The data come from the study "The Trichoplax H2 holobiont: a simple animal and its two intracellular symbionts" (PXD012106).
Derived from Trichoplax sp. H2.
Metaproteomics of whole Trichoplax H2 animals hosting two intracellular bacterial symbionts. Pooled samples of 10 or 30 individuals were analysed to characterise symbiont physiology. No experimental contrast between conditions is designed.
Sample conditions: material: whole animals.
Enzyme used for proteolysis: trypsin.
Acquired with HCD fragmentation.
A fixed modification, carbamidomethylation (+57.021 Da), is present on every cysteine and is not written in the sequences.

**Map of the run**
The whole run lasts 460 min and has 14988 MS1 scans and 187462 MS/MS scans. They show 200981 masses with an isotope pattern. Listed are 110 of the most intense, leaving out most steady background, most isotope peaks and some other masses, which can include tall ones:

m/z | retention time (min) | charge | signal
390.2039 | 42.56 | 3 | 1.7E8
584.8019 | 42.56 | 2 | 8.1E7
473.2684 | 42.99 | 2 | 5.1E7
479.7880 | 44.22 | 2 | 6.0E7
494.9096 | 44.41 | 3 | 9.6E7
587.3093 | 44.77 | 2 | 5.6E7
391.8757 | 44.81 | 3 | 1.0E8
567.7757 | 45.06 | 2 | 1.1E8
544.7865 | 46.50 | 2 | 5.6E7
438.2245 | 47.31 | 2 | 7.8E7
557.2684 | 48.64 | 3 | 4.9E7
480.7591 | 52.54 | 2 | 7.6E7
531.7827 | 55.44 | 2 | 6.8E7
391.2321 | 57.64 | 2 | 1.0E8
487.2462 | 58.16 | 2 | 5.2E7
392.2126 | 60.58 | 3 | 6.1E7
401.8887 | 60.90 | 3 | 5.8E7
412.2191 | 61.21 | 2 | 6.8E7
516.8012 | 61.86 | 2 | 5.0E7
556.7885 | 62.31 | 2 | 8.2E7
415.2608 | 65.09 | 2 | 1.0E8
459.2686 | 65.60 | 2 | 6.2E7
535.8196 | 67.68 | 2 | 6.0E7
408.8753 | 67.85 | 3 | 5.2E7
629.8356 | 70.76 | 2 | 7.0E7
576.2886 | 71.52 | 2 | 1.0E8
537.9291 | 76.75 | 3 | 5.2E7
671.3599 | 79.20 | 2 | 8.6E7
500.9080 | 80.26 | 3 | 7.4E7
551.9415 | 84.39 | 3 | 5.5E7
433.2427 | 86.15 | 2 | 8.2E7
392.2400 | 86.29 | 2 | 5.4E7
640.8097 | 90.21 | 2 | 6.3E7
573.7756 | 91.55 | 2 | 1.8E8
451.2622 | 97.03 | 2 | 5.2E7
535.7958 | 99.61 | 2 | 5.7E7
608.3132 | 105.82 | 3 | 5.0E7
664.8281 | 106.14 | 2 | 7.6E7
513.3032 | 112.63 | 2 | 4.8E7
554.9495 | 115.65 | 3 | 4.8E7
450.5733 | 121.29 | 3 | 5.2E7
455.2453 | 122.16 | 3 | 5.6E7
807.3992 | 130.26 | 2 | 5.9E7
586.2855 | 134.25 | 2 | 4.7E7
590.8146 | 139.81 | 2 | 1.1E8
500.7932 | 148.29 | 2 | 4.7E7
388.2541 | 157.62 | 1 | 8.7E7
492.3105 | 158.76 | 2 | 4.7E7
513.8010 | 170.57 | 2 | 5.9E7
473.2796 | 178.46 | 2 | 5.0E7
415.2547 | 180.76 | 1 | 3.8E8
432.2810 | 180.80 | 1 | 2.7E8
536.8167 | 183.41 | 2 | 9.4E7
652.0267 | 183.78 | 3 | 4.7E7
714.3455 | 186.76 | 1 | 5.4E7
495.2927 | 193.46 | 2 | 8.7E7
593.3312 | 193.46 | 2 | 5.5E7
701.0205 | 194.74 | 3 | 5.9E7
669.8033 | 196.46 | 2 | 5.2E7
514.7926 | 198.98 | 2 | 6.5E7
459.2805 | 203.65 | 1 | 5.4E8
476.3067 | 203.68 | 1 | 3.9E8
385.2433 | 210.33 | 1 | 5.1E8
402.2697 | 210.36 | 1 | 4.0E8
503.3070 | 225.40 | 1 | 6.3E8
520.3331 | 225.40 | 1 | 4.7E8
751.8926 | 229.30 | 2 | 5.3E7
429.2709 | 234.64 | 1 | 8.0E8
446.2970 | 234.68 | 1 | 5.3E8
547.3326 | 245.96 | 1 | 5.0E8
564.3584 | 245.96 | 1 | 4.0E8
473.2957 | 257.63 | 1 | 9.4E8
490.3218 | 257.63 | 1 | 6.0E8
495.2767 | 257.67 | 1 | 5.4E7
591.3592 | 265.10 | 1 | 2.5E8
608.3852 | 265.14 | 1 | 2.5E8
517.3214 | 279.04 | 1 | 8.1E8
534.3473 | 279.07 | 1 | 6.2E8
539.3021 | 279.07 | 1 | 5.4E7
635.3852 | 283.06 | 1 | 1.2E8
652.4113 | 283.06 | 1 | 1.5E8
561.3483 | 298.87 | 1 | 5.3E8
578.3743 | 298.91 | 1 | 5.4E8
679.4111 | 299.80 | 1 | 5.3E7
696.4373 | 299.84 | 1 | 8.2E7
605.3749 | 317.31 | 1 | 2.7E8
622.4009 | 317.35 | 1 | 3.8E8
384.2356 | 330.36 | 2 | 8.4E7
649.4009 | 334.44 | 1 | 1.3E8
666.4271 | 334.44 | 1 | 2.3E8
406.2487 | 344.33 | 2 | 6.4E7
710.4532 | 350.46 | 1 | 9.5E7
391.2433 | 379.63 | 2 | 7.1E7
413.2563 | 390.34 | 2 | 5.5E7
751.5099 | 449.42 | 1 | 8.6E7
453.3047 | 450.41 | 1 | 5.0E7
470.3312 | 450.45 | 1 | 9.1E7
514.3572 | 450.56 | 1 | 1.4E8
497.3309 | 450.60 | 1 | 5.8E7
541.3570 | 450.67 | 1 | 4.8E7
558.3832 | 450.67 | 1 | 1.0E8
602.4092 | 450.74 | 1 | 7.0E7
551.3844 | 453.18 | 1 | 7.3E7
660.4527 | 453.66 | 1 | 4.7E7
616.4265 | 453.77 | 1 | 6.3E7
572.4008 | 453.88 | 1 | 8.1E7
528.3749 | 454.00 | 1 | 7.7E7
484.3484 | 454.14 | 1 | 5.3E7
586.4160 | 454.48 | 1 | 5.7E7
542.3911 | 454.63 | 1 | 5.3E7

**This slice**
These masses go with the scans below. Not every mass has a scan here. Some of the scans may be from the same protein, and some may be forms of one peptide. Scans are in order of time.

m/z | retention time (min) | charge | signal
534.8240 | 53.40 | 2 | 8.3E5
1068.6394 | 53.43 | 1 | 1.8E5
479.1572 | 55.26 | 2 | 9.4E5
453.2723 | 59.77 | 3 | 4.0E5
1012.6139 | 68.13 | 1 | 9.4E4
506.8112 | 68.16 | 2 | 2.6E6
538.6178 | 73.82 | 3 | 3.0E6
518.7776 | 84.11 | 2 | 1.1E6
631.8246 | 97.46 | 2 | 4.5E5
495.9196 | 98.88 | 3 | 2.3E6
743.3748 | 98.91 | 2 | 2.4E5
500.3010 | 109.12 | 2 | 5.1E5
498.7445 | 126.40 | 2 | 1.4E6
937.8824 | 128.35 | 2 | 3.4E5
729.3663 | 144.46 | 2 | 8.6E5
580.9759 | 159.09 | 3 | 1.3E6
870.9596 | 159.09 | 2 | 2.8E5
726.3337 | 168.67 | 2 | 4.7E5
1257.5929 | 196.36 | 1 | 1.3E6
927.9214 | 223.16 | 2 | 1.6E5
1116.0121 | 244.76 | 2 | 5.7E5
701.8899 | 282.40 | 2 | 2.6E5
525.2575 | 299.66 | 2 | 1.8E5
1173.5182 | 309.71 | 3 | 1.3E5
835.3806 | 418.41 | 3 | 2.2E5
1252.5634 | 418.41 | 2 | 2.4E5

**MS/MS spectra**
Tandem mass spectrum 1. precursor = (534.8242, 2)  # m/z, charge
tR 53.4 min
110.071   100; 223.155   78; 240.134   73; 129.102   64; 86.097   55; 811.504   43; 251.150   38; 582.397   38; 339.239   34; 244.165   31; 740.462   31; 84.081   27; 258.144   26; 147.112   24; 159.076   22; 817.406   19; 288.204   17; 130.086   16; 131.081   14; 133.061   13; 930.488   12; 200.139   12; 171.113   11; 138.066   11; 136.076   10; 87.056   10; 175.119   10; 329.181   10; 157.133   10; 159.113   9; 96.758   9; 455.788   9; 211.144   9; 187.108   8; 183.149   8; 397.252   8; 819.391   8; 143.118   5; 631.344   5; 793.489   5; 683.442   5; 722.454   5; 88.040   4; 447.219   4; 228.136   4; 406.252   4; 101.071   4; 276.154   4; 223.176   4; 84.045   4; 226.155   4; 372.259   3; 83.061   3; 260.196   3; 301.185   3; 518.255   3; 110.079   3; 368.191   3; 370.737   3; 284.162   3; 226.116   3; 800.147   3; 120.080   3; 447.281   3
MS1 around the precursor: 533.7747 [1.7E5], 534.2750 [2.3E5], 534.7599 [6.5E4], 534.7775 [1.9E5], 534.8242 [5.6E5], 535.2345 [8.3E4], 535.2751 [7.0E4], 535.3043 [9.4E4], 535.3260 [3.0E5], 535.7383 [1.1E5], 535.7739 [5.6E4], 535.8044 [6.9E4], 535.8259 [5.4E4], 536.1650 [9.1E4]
Sequence: ASVAGTPLKPK
ID confidence: very strong, 99%
Next best: -
Source protein: Sulfide:quinone oxidoreductase, mitochondrial (TRIADDRAFT_49680, B3RLI1, Trichoplax adhaerens)
Assigned peaks: 147.112 = y1, 244.165 = y2, 372.259 = y3, 582.397 = y5, 683.442 = y6, 740.462 = y7, 370.737 = y7^2, 811.504 = y8, 406.252 = y8^2, 455.788 = y9^2, 159.076 = b2, 258.144 = b3, 329.181 = b4, 129.102 = y1-H2O, 130.086 = y1-NH3, 226.155 = y2-H2O, 722.454 = y7-H2O, 793.489 = y8-H2O, 397.252 = y8-H2O^2, 240.134 = b3-H2O, 368.191 = b5-H2O, 131.081 = a2, 301.185 = a4, 143.118 = VA-CO internal, 159.113 = SV-CO internal, 171.113 = VA internal, 183.149 = PL-CO internal, 187.108 = SV internal, 211.144 = PL internal, 228.136 = VAG internal, 339.239 = PLK internal, 84.081 = immonium K-NH3, 86.097 = immonium L/I

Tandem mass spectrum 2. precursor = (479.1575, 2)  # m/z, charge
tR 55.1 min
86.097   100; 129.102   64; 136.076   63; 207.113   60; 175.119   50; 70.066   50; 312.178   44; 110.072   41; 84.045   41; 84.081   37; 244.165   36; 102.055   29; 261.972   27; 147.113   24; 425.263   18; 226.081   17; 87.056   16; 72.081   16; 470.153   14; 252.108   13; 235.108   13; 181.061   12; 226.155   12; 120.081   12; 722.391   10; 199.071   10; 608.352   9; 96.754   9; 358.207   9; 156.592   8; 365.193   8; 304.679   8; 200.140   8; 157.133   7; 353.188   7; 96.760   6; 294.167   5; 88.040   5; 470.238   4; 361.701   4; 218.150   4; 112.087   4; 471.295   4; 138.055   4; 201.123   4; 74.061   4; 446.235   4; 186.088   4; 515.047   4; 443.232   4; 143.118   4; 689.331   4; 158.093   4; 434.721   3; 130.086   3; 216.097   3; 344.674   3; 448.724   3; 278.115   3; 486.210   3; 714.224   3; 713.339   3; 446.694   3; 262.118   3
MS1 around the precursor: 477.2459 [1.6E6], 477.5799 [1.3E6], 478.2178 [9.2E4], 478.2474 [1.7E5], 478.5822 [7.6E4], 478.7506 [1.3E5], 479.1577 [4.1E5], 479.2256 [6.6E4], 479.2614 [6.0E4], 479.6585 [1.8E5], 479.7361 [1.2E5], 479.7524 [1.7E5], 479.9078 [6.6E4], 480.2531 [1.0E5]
Sequence: no reliable match

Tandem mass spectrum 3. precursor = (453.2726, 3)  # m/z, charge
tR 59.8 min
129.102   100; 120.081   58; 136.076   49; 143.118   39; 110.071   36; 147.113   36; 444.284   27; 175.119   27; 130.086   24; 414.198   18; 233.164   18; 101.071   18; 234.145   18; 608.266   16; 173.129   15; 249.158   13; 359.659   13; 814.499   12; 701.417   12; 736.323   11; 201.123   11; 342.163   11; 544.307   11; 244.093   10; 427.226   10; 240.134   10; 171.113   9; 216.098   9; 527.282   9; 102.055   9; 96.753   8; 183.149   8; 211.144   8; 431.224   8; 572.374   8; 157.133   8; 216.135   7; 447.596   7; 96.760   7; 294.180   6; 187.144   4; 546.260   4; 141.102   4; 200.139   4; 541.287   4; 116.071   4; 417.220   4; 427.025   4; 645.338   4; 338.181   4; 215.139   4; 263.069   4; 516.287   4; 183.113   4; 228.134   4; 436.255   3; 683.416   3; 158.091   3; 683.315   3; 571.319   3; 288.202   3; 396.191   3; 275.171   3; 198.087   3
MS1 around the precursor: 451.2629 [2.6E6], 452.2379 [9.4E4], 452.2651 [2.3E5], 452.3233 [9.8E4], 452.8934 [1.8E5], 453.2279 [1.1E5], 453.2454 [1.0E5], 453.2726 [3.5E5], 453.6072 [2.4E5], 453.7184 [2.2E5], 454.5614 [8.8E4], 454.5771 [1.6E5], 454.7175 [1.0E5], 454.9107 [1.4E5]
Sequence: KSTNILEKPLSK
ID confidence: very strong, 99%
Next best: -
Source protein: Trafficking protein particle complex subunit 5 (TRIADDRAFT_27645, B3S2G2, Trichoplax adhaerens)
Assigned peaks: 147.113 = y1, 234.145 = y2, 444.284 = y4, 572.374 = y5, 701.417 = y6, 814.499 = y7, 216.135 = b2, 431.224 = b4, 544.307 = b5, 129.102 = y1-H2O, 130.086 = y1-NH3, 683.416 = y6-H2O, 414.198 = b4-NH3, 527.282 = b5-NH3, 447.596 = precursor-NH3^3, 102.055 = immonium E

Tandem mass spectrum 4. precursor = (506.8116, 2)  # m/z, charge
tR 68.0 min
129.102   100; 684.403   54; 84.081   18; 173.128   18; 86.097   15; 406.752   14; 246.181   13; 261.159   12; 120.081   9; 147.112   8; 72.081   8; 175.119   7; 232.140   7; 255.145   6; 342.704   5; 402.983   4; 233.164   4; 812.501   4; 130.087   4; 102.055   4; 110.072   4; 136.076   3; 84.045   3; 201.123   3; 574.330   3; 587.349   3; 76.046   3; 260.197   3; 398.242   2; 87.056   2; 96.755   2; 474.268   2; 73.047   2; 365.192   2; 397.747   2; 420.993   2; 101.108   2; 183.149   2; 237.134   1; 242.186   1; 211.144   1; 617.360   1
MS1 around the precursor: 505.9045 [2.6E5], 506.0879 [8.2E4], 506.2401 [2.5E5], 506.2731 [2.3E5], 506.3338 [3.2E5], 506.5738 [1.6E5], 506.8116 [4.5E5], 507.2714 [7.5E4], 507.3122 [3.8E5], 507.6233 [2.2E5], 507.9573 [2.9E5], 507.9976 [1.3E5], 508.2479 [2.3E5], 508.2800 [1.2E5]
Sequence: SIKPIIEGR
ID confidence: very strong, 99%
Next best: -
Source protein: RNA helicase (TRIADDRAFT_38398, B3SAG4, Trichoplax adhaerens)
Assigned peaks: 175.119 = y1, 232.140 = y2, 474.268 = y4, 587.349 = y5, 684.403 = y6, 342.704 = y6^2, 812.501 = y7, 406.752 = y7^2, 201.123 = b2, 397.747 = y7-H2O^2, 398.242 = y7-NH3^2, 173.128 = a2, 84.045 = immonium E-H2O, 84.081 = immonium K-NH3, 86.097 = immonium L/I, 101.108 = immonium K, 102.055 = immonium E

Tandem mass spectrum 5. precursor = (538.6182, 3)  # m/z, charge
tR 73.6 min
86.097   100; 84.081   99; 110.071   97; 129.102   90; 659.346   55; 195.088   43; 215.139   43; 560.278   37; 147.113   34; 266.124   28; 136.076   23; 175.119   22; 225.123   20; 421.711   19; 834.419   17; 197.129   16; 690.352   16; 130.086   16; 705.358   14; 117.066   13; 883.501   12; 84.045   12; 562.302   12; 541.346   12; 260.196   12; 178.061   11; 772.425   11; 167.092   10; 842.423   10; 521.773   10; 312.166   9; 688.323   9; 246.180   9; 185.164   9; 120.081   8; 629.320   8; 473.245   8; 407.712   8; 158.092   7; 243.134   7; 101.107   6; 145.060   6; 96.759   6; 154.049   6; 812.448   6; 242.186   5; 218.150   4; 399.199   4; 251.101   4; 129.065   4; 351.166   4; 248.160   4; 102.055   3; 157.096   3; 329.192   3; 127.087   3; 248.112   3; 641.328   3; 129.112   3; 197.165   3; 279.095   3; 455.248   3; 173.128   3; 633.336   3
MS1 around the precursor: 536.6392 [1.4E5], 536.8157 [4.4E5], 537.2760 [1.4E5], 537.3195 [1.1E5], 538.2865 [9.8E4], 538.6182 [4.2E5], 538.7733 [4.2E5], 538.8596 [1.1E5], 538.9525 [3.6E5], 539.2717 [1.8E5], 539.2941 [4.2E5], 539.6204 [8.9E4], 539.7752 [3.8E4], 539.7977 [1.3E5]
Sequence: KLDYGQHIVSGSPGR
ID confidence: very strong, 99%
Next best: -
Source protein: RNA helicase (TRIADDRAFT_38398, B3SAG4, Trichoplax adhaerens)
Assigned peaks: 175.119 = y1, 329.192 = y3, 473.245 = y5, 560.278 = y6, 659.346 = y7, 772.425 = y8, 455.248 = y9^2, 629.320 = y12^2, 242.186 = b2, 705.358 = b6, 421.711 = b7^2, 158.092 = y1-NH3, 312.166 = y3-NH3, 399.199 = y4-NH3, 688.323 = b6-NH3, 562.302 = b10-H2O^2, 101.107 = a1, 117.066 = SG-CO internal, 145.060 = SG internal, 251.101 = DY-CO internal, 266.124 = QH internal, 279.095 = DY internal, 84.045 = immonium Q-NH3, 84.081 = immonium K-NH3, 86.097 = immonium L/I, 110.071 = immonium H, 129.112 = immonium R, 136.076 = immonium Y

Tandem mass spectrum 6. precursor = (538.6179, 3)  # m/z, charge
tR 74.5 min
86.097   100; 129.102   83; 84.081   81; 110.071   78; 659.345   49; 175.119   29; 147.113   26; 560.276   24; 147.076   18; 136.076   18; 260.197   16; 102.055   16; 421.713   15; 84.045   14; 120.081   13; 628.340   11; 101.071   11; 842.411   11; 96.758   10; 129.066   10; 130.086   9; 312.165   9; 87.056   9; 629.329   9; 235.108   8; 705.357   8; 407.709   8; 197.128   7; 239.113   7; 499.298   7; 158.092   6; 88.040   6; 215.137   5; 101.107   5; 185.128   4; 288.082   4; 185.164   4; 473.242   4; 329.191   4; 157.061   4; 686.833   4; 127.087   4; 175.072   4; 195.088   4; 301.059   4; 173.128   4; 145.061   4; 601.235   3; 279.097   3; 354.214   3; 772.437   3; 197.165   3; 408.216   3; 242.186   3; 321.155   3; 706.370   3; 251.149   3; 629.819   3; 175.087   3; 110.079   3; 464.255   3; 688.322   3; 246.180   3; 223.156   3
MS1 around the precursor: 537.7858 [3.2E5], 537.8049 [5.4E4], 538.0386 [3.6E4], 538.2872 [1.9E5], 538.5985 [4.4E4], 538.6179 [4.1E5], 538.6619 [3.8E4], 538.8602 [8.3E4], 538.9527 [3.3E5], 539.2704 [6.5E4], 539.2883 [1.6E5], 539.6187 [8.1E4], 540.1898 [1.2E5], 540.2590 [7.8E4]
The same precursor as scan 5. The peaks in common include that scan's b7^2, y1, y3, y5, y6, y7, y8 and y12^2.
Sequence: KLDYGQHIVSGSPGR
ID confidence: very strong, 99%
Next best: -
Source protein: RNA helicase (TRIADDRAFT_38398, B3SAG4, Trichoplax adhaerens)
Assigned peaks: 175.119 = y1, 329.191 = y3, 473.242 = y5, 560.276 = y6, 659.345 = y7, 772.437 = y8, 629.329 = y12^2, 686.833 = y13^2, 242.186 = b2, 705.357 = b6, 842.411 = b7, 421.713 = b7^2, 158.092 = y1-NH3, 312.165 = y3-NH3, 688.322 = b6-NH3, 101.107 = a1, 145.061 = SG internal, 223.156 = HI-CO internal, 251.149 = HI internal, 279.097 = DY internal, 84.045 = immonium Q-NH3, 84.081 = immonium K-NH3, 86.097 = immonium L/I, 88.040 = immonium D, 101.071 = immonium Q, 110.071 = immonium H, 136.076 = immonium Y

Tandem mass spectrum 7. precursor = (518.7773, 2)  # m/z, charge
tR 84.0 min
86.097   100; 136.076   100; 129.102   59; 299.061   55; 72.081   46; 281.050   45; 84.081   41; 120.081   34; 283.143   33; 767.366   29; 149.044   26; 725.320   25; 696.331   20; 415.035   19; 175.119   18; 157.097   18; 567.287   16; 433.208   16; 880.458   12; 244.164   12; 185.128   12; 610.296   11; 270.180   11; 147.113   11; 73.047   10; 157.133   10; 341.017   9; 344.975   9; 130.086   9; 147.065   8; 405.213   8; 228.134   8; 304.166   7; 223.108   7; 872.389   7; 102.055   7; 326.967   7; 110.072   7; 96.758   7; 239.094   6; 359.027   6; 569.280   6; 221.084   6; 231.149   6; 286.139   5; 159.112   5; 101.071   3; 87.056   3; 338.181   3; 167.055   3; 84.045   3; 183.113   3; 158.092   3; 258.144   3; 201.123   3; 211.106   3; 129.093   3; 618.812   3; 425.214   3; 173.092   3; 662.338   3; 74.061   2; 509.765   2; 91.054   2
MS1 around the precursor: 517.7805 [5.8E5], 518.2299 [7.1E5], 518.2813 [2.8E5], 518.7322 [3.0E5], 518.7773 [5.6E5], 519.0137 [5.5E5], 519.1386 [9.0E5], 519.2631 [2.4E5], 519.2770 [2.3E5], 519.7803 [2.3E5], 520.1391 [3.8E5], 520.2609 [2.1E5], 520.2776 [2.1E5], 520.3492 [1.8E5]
Sequence: GVLAETQYR
ID confidence: very strong, 99%
Next best: -
Source protein: mitogen-activated protein kinase kinase (TRIADDRAFT_21381, B3RN11, Trichoplax adhaerens)
Assigned peaks: 175.119 = y1, 338.181 = y2, 567.287 = y4, 696.331 = y5, 767.366 = y6, 880.458 = y7, 157.097 = b2, 270.180 = b3, 158.092 = y1-NH3, 129.102 = a2, 509.765 = precursor-H2O^2, 157.133 = LA-CO internal, 185.128 = LA internal, 72.081 = immonium V, 74.061 = immonium T, 84.045 = immonium E-H2O, 86.097 = immonium L/I, 101.071 = immonium Q, 102.055 = immonium E, 136.076 = immonium Y
Apparently also in the isolation window: YFDNASYR [z=2] - 425.214 = y3, 610.296 = y5, 725.320 = y6, 872.389 = y7

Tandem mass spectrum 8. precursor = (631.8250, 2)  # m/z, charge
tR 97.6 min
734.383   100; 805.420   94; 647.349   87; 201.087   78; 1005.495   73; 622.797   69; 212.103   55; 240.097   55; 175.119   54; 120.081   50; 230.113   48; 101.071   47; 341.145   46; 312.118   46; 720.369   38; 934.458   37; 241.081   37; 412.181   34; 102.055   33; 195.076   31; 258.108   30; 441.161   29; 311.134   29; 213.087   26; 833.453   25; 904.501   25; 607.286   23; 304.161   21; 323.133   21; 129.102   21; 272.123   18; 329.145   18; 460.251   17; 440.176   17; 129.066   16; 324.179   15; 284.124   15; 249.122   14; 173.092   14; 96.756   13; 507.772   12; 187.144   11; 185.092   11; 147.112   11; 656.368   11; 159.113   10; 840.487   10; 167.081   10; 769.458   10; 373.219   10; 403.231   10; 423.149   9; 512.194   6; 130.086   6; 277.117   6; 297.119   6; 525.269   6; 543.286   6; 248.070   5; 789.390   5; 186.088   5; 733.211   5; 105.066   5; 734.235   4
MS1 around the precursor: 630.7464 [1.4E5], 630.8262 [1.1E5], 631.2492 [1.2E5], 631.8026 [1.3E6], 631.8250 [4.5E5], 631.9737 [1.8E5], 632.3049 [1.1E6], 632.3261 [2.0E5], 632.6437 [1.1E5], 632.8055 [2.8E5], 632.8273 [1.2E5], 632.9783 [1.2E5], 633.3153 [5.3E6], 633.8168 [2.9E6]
Sequence: ETQALIM[+15.9949]SPTR
ID confidence: strong, 95%
Next best: -
Source protein: RNA helicase (TRIADDRAFT_38398, B3SAG4, Trichoplax adhaerens)
Assigned peaks: 175.119 = y1, 373.219 = y3, 460.251 = y4, 607.286 = y5, 720.369 = y6, 833.453 = y7, 543.286 = y5-CH4SO, 656.368 = y6-CH4SO, 769.458 = y7-CH4SO, 840.487 = y8-CH4SO, 507.772 = y9-H2O^2, 213.087 = b2-H2O, 341.145 = b3-H2O, 412.181 = b4-H2O, 525.269 = b5-H2O, 102.055 = a1, 101.071 = immonium Q
Apparently also in the isolation window: QEAEASPFVER [z=2] - 258.108 = b2, 304.161 = y2, 329.145 = b3, 403.231 = y3, 647.349 = y5, 734.383 = y6, 805.420 = y7, 934.458 = y8, 1005.495 = y9

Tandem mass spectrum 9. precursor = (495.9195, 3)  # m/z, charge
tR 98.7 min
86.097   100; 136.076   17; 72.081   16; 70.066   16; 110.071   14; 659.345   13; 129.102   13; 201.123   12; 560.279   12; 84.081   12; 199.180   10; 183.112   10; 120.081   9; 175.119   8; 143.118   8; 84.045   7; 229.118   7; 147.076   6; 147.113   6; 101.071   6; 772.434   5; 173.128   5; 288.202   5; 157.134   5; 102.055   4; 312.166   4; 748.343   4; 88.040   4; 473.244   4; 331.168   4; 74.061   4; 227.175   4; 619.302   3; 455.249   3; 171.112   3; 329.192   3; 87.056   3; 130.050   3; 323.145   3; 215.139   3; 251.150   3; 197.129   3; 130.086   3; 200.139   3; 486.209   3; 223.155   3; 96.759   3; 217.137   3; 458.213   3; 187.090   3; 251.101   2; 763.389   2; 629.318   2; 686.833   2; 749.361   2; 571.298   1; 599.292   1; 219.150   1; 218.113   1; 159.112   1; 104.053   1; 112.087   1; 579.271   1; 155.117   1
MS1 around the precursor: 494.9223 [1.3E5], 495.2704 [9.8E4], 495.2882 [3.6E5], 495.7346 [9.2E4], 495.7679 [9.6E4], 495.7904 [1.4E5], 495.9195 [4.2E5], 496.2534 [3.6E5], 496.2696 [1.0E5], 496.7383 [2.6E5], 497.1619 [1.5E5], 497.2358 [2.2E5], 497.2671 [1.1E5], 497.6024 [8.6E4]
Compared with scan 6, this peptide measures about 128.10 Da lighter. Shared peaks include scan 6's y1, y3, y5, y6, y7, y8, y12^2 and y13^2.
Sequence: LDYGQHIVSGSPGR
ID confidence: very strong, 99%
Next best: -
Source protein: RNA helicase (TRIADDRAFT_38398, B3SAG4, Trichoplax adhaerens)
Assigned peaks: 175.119 = y1, 329.192 = y3, 473.244 = y5, 560.279 = y6, 659.345 = y7, 772.434 = y8, 455.249 = y9^2, 629.318 = y12^2, 686.833 = y13^2, 229.118 = b2, 312.166 = y3-NH3, 619.302 = b12-NH3^2, 201.123 = a2, 223.155 = HI-CO internal, 251.150 = HI internal, 323.145 = GQH internal, 486.209 = YGQH internal, 70.066 = immonium P, 72.081 = immonium V, 84.045 = immonium Q-NH3, 86.097 = immonium L/I, 88.040 = immonium D, 101.071 = immonium Q, 110.071 = immonium H, 112.087 = immonium R-NH3, 136.076 = immonium Y

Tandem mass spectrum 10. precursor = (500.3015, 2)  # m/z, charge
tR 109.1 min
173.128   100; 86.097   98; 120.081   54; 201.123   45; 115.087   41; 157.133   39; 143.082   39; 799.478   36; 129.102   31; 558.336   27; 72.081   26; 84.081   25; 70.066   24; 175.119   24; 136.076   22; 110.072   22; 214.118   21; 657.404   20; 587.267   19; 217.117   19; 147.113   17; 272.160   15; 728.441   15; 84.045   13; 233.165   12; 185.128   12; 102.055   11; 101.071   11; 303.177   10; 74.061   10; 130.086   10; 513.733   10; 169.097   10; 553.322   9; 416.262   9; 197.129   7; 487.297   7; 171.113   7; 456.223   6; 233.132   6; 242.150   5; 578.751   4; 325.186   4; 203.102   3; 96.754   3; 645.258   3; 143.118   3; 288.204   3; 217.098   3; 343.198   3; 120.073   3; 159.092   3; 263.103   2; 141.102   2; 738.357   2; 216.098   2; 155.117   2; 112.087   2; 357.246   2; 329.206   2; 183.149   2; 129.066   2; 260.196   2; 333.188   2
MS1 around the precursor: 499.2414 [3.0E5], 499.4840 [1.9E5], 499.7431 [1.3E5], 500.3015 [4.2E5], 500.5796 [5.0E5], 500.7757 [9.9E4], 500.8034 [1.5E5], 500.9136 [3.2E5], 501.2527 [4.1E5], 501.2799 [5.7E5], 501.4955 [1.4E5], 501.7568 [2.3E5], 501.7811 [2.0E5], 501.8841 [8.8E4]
Sequence: TVAAVAAQLR
ID confidence: very strong, 99%
Next best: -
Source protein: Sulfide:quinone oxidoreductase, mitochondrial (TRIADDRAFT_49680, B3RLI1, Trichoplax adhaerens)
Assigned peaks: 175.119 = y1, 288.204 = y2, 416.262 = y3, 487.297 = y4, 558.336 = y5, 657.404 = y6, 329.206 = y6^2, 728.441 = y7, 799.478 = y8, 201.123 = b2, 272.160 = b3, 343.198 = b4, 325.186 = b4-H2O, 74.061 = a1, 173.128 = a2, 115.087 = AA-CO internal, 143.082 = AA internal, 143.118 = VA-CO internal, 171.113 = VA internal, 242.150 = QL internal, 72.081 = immonium V, 84.045 = immonium Q-NH3, 86.097 = immonium L/I, 101.071 = immonium Q, 112.087 = immonium R-NH3

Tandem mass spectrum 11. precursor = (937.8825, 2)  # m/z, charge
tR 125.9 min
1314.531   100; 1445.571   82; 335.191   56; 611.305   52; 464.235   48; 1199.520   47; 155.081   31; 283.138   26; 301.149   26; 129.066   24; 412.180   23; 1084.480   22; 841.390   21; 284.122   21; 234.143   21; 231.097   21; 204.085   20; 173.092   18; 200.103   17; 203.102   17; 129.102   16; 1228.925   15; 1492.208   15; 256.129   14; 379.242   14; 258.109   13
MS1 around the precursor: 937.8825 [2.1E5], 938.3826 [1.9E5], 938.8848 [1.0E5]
Sequence: GAATEMDDDQTEFETSK
ID confidence: very strong, 99%
Next best: -
Source protein: RNA helicase (TRIADDRAFT_38398, B3SAG4, Trichoplax adhaerens)
Assigned peaks: 234.143 = y2, 335.191 = y3, 464.235 = y4, 611.305 = y5, 841.390 = y7, 1084.480 = y9, 1199.520 = y10, 1314.531 = y11, 1445.571 = y12, 129.066 = b2, 200.103 = b3, 301.149 = b4, 129.102 = y1-H2O, 283.138 = b4-H2O, 412.180 = b5-H2O, 155.081 = AT-H2O internal, 173.092 = AT internal, 203.102 = TE-CO internal, 231.097 = TE internal

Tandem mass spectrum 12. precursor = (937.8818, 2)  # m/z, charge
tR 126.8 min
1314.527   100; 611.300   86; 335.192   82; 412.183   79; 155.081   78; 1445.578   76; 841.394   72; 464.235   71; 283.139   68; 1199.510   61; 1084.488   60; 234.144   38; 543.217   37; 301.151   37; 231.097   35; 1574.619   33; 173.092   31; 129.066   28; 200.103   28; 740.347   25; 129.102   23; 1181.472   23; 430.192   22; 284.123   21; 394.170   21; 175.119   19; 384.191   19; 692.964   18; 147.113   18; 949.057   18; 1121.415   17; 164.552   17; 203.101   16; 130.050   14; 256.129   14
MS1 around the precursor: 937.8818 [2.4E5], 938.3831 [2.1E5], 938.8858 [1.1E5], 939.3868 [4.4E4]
Same precursor as scan 11. The peaks in common include scan 11's y3, y4, y5, y7, y9, y10, y11 and y12.
Sequence: GAATEMDDDQTEFETSK
ID confidence: very strong, 99%
Next best: -
Source protein: RNA helicase (TRIADDRAFT_38398, B3SAG4, Trichoplax adhaerens)
Assigned peaks: 147.113 = y1, 234.144 = y2, 335.192 = y3, 464.235 = y4, 611.300 = y5, 740.347 = y6, 841.394 = y7, 1084.488 = y9, 1199.510 = y10, 1314.527 = y11, 1445.578 = y12, 1574.619 = y13, 129.066 = b2, 200.103 = b3, 301.151 = b4, 430.192 = b5, 129.102 = y1-H2O, 283.139 = b4-H2O, 412.183 = b5-H2O, 543.217 = b6-H2O, 155.081 = AT-H2O internal, 173.092 = AT internal, 203.101 = TE-CO internal, 231.097 = TE internal

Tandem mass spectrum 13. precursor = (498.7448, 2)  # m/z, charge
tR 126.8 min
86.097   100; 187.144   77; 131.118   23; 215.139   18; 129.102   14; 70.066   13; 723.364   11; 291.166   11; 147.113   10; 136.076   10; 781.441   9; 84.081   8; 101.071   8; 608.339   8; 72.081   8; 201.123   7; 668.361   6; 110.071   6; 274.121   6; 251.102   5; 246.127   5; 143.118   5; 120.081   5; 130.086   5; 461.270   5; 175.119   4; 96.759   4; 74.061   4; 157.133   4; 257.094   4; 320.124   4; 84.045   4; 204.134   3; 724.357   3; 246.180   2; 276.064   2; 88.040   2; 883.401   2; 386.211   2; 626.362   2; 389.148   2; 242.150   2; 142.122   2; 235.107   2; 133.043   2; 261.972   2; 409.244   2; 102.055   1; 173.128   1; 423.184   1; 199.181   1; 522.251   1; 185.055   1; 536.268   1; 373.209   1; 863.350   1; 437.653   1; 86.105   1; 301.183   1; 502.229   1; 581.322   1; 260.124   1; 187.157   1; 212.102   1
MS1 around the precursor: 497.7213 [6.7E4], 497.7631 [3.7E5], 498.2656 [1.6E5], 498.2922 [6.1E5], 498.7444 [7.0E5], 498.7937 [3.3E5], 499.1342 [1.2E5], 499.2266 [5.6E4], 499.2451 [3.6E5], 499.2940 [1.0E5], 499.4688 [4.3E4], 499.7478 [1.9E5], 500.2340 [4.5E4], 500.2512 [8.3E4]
Sequence: LCDFGISGK
ID confidence: very strong, 99%
Next best: -
Source protein: mitogen-activated protein kinase kinase (TRIADDRAFT_21381, B3RN11, Trichoplax adhaerens)
Assigned peaks: 147.113 = y1, 204.134 = y2, 291.166 = y3, 461.270 = y5, 608.339 = y6, 723.364 = y7, 883.401 = y8, 274.121 = b2, 389.148 = b3, 129.102 = y1-H2O, 130.086 = y1-NH3, 246.127 = a2, 320.124 = DFG internal, 84.081 = immonium K-NH3, 86.097 = immonium L/I, 88.040 = immonium D, 120.081 = immonium F, 133.043 = immonium C(cam)

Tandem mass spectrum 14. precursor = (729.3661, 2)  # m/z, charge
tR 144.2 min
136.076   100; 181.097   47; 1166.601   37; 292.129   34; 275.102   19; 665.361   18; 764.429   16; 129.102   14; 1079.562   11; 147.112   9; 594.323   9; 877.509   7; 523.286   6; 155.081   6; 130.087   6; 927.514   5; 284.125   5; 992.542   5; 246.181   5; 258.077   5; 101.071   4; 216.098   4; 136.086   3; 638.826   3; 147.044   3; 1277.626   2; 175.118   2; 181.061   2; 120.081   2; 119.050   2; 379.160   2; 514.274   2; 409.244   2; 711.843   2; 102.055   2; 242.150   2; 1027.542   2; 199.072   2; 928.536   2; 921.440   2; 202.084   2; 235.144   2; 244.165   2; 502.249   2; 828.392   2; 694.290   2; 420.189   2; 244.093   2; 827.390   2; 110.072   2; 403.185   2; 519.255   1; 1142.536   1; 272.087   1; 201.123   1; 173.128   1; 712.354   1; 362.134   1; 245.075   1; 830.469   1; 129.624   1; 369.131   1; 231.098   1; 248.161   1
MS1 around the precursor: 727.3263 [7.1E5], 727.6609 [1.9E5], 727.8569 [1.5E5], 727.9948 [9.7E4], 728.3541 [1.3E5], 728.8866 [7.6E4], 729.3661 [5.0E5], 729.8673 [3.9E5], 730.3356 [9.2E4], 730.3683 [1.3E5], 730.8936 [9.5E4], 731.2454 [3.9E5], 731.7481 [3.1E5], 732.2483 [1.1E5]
Sequence: YQSSDIVAANYVK
ID confidence: very strong, 99%
Next best: -
Source protein: mitogen-activated protein kinase kinase (TRIADDRAFT_21381, B3RN11, Trichoplax adhaerens)
Assigned peaks: 147.112 = y1, 246.181 = y2, 409.244 = y3, 523.286 = y4, 594.323 = y5, 665.361 = y6, 764.429 = y7, 877.509 = y8, 992.542 = y9, 1079.562 = y10, 1166.601 = y11, 292.129 = b2, 379.160 = b3, 129.102 = y1-H2O, 130.087 = y1-NH3, 1277.626 = y12-NH3, 638.826 = y12-H2O^2, 275.102 = b2-NH3, 362.134 = b3-NH3, 216.098 = QS internal, 242.150 = VAA internal, 420.189 = AANY internal, 101.071 = immonium Q, 136.076 = immonium Y

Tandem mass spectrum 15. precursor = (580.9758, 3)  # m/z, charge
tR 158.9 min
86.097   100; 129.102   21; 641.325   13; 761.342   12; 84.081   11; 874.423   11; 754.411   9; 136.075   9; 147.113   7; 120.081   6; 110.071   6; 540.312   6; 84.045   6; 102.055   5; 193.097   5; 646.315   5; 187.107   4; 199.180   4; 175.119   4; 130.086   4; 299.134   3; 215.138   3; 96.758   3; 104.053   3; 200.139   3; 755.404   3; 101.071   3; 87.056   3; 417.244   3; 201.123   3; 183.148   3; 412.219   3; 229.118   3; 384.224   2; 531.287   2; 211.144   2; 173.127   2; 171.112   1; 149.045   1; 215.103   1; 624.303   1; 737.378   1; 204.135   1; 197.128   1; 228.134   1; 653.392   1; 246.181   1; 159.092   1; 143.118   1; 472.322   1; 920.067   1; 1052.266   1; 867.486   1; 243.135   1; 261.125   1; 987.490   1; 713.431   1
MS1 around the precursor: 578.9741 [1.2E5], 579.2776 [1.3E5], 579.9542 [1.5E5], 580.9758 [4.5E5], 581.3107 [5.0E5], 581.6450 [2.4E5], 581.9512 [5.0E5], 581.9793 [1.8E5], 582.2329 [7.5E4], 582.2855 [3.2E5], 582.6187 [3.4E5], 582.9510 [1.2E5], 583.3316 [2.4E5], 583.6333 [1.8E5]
Sequence: DVKPSNILLDDNGNVK
ID confidence: very strong, 99%
Next best: -
Source protein: mitogen-activated protein kinase kinase (TRIADDRAFT_21381, B3RN11, Trichoplax adhaerens)
Assigned peaks: 147.113 = y1, 246.181 = y2, 417.244 = y4, 531.287 = y5, 646.315 = y6, 761.342 = y7, 874.423 = y8, 215.103 = b2, 641.325 = b6, 754.411 = b7, 867.486 = b8, 129.102 = y1-H2O, 130.086 = y1-NH3, 755.404 = y14-NH3^2, 624.303 = b6-NH3, 737.378 = b7-NH3, 187.107 = a2, 200.139 = NI-CO internal, 201.123 = LD-CO internal, 228.134 = NI internal, 229.118 = LD internal, 299.134 = PSN internal, 412.219 = PSNI internal, 84.081 = immonium K-NH3, 86.097 = immonium L/I, 87.056 = immonium N

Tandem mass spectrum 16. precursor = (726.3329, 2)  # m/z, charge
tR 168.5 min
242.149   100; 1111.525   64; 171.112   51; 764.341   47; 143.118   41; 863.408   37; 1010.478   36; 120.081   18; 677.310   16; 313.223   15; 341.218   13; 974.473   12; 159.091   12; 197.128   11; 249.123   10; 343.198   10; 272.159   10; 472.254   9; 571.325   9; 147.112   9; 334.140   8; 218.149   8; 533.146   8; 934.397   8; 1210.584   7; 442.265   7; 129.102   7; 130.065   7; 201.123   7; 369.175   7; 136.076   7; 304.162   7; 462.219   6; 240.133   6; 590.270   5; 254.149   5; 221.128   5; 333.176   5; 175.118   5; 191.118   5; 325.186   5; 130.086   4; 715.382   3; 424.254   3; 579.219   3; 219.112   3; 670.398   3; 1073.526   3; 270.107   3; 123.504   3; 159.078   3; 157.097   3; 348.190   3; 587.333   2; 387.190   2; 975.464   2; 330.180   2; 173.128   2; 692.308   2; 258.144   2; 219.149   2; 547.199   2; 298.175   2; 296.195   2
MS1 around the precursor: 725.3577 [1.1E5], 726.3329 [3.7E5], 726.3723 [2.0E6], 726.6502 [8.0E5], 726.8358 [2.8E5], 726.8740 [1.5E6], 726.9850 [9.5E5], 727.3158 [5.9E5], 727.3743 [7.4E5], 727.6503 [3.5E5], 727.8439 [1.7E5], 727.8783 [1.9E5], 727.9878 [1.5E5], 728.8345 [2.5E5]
Sequence: FADALNQICDER
ID confidence: strong, 90%
Next best: -
Source protein: Sulfide:quinone oxidoreductase, mitochondrial (TRIADDRAFT_49680, B3RLI1, Trichoplax adhaerens)
Assigned peaks: 175.118 = y1, 304.162 = y2, 579.219 = y4, 692.308 = y5, 934.397 = y7, 219.112 = b2, 334.140 = b3, 191.118 = a2, 120.081 = immonium F
Apparently also in the isolation window: GLAVTFVSSQEDAK [z=2] - 147.112 = y1, 171.112 = b2, 218.149 = y2, 242.149 = b3, 333.176 = y3, 341.218 = b4, 442.265 = b5, 462.219 = y4, 677.310 = y6, 764.341 = y7, 863.408 = y8, 1010.478 = y9, 1111.525 = y10

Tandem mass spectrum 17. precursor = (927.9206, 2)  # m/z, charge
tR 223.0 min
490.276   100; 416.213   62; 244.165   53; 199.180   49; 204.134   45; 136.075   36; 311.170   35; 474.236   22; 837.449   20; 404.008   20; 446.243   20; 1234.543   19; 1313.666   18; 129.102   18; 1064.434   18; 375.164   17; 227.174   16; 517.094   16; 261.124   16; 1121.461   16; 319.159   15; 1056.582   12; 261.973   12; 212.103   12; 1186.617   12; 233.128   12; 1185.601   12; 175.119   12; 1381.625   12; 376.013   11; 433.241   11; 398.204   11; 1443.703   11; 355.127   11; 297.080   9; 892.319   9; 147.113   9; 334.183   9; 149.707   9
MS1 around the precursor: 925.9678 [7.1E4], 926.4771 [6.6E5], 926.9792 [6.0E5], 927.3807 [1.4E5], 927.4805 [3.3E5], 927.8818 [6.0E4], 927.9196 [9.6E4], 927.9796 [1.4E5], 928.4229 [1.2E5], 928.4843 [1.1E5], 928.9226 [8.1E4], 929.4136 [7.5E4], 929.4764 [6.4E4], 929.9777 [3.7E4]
Sequence: YPNVFGIGDCTNTPN[+0.9840]GK
ID confidence: very strong, 98%
Next best: -
Source protein: Sulfide:quinone oxidoreductase, mitochondrial (TRIADDRAFT_49680, B3RLI1, Trichoplax adhaerens)
Assigned peaks: 147.113 = y1, 204.134 = y2, 319.159 = y3, 416.213 = y4, 1064.434 = y10, 1234.543 = y12, 1381.625 = y13, 261.124 = b2, 375.164 = b3, 474.236 = b4, 129.102 = y1-H2O, 398.204 = y4-H2O, 233.128 = a2, 446.243 = a4, 311.170 = PNV internal, 136.075 = immonium Y

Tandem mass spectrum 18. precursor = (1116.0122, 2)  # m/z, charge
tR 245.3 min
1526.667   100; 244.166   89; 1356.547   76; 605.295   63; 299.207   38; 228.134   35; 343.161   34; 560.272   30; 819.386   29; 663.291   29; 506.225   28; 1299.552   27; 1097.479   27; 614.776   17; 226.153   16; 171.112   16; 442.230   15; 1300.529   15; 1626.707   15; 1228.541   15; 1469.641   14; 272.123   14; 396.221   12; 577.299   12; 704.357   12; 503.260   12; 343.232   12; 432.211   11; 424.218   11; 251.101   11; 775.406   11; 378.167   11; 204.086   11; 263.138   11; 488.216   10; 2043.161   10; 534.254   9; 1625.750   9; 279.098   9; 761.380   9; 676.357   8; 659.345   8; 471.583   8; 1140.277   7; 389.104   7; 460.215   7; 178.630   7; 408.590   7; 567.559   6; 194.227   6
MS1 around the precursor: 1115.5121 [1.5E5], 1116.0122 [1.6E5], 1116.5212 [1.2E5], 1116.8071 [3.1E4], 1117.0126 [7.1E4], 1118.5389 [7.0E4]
Sequence: unidentified

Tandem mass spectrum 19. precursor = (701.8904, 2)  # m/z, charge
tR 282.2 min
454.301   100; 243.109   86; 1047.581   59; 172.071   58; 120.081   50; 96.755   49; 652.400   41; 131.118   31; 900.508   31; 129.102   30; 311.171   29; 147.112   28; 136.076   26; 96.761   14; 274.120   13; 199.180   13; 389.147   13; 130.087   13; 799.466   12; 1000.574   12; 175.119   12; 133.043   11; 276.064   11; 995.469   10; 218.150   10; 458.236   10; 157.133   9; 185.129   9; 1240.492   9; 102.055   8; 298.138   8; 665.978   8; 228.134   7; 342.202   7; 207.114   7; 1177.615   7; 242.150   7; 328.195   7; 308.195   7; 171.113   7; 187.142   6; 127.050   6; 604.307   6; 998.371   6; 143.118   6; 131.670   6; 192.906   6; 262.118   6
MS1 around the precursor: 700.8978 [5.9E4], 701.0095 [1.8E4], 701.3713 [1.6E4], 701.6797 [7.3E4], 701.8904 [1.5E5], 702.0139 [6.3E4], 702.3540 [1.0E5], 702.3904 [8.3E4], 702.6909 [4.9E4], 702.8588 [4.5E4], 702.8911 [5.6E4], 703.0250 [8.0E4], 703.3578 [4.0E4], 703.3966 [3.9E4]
Sequence: GNALFTFPTPPIK
ID confidence: very strong, 99%
Next best: -
Source protein: Sulfide:quinone oxidoreductase, mitochondrial (TRIADDRAFT_49680, B3RLI1, Trichoplax adhaerens)
Assigned peaks: 147.112 = y1, 454.301 = y4, 652.400 = y6, 799.466 = y7, 900.508 = y8, 1047.581 = y9, 172.071 = b2, 243.109 = b3, 604.307 = b6, 129.102 = y1-H2O, 130.087 = y1-NH3, 157.133 = AL-CO internal, 185.129 = AL internal, 308.195 = PPI internal, 120.081 = immonium F

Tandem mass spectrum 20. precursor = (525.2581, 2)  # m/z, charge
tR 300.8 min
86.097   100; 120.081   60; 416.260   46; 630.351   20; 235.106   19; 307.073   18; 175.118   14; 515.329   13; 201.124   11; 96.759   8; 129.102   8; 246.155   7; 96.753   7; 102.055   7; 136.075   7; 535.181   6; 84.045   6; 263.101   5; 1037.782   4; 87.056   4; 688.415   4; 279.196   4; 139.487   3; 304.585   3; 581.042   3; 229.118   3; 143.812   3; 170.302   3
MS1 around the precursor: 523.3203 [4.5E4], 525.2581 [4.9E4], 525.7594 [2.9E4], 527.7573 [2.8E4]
Sequence: unidentified

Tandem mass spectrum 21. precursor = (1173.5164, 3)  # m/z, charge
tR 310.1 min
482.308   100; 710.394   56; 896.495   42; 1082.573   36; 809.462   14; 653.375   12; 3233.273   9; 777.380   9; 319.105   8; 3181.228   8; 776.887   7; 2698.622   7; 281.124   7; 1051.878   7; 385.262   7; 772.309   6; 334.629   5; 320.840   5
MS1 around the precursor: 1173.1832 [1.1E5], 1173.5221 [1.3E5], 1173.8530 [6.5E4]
Sequence: not identified

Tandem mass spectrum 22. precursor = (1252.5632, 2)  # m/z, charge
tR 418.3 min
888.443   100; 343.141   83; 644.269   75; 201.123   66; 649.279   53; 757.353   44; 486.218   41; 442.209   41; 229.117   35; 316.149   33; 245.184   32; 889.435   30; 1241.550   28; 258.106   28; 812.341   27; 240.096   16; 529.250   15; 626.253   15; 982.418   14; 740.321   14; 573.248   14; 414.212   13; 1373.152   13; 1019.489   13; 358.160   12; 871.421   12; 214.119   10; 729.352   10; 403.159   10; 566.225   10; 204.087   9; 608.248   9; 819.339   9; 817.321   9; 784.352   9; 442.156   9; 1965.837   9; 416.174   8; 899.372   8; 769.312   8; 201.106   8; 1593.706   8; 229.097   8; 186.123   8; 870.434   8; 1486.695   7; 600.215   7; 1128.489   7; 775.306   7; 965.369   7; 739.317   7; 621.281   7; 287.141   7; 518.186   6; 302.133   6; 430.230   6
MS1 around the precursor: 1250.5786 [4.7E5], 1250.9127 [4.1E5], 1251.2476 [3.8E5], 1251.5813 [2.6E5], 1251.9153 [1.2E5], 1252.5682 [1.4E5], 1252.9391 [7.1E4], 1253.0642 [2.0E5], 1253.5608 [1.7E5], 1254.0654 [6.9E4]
Sequence: DIEQYYSTQIDEMPMNVSDLI
ID confidence: very strong, 99%
Next best: -
Source protein: RNA helicase (TRIADDRAFT_38398, B3SAG4, Trichoplax adhaerens)
Assigned peaks: 245.184 = y2, 888.443 = y8, 1019.489 = y9, 229.117 = b2, 358.160 = b3, 486.218 = b4, 649.279 = b5, 812.341 = b6, 899.372 = b7, 1128.489 = b9, 1241.550 = b10, 870.434 = y8-H2O, 871.421 = y8-NH3, 1486.695 = y13-H2O, 982.418 = b8-H2O, 201.123 = a2, 621.281 = a5, 784.352 = a6, 186.123 = NV-CO internal, 201.106 = MP-CO internal, 214.119 = NV internal, 229.097 = MP internal, 240.096 = EQ-H2O internal, 258.106 = EQ internal, 302.133 = VSD internal, 316.149 = SDL internal, 343.141 = PMN internal, 416.174 = NVSD internal, 430.230 = STQI internal, 442.209 = PMNV internal, 644.269 = PMNVSD internal

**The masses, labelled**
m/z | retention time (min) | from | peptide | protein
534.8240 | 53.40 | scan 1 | ASVAGTPLKPK | Sulfide:quinone oxidoreductase, mitochondrial (B3RLI1)
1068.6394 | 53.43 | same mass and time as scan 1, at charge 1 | ASVAGTPLKPK | Sulfide:quinone oxidoreductase, mitochondrial (B3RLI1)
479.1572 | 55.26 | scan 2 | unknown | -
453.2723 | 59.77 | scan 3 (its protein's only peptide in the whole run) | KSTNILEKPLSK | Trafficking protein particle complex subunit 5 (B3S2G2) (rests on one peptide)
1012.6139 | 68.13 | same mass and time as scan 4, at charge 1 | SIKPIIEGR | RNA helicase (B3SAG4)
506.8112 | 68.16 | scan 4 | SIKPIIEGR | RNA helicase (B3SAG4)
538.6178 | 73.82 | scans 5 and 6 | KLDYGQHIVSGSPGR | RNA helicase (B3SAG4)
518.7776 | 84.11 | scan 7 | GVLAETQYR | mitogen-activated protein kinase kinase (B3RN11)
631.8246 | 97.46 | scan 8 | ETQALIM[+15.9949]SPTR | RNA helicase (B3SAG4)
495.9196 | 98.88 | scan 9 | LDYGQHIVSGSPGR | RNA helicase (B3SAG4)
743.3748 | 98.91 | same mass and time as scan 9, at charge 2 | LDYGQHIVSGSPGR | RNA helicase (B3SAG4)
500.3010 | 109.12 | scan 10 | TVAAVAAQLR | Sulfide:quinone oxidoreductase, mitochondrial (B3RLI1)
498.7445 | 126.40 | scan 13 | LCDFGISGK | mitogen-activated protein kinase kinase (B3RN11)
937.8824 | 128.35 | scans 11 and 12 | GAATEMDDDQTEFETSK | RNA helicase (B3SAG4)
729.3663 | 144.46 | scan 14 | YQSSDIVAANYVK | mitogen-activated protein kinase kinase (B3RN11)
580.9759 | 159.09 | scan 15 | DVKPSNILLDDNGNVK | mitogen-activated protein kinase kinase (B3RN11)
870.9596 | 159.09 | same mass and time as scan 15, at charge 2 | DVKPSNILLDDNGNVK | mitogen-activated protein kinase kinase (B3RN11)
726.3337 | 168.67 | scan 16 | FADALNQICDER | Sulfide:quinone oxidoreductase, mitochondrial (B3RLI1)
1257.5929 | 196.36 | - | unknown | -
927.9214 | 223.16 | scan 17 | YPNVFGIGDCTNTPN[+0.9840]GK | Sulfide:quinone oxidoreductase, mitochondrial (B3RLI1)
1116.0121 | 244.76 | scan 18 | unknown | -
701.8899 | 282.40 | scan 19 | GNALFTFPTPPIK | Sulfide:quinone oxidoreductase, mitochondrial (B3RLI1)
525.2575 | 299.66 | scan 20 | unknown | -
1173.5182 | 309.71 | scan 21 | unknown | -
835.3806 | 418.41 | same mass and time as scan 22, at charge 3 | DIEQYYSTQIDEMPMNVSDLI | RNA helicase (B3SAG4)
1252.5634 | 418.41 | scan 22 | DIEQYYSTQIDEMPMNVSDLI | RNA helicase (B3SAG4)

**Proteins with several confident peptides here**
- Scans 1, 10, 16, 17 and 19: 5 peptides of Sulfide:quinone oxidoreductase, mitochondrial (TRIADDRAFT_49680, B3RLI1, Trichoplax adhaerens). These scans cover residues 176-188, 230-241, 317-343 and 351-361 of its 445 residues.
- Scans 4, 5, 6, 8, 9, 11, 12 and 22: 6 peptides of RNA helicase (TRIADDRAFT_38398, B3SAG4, Trichoplax adhaerens). These scans cover residues 6-22, 58-66, 96-106, 142-156 and 381-401 of its 401 residues.
- Scans 7, 13, 14 and 15: 4 peptides of mitogen-activated protein kinase kinase (TRIADDRAFT_21381, B3RN11, Trichoplax adhaerens). These scans cover residues 135-159 and 276-297 of its 307 residues.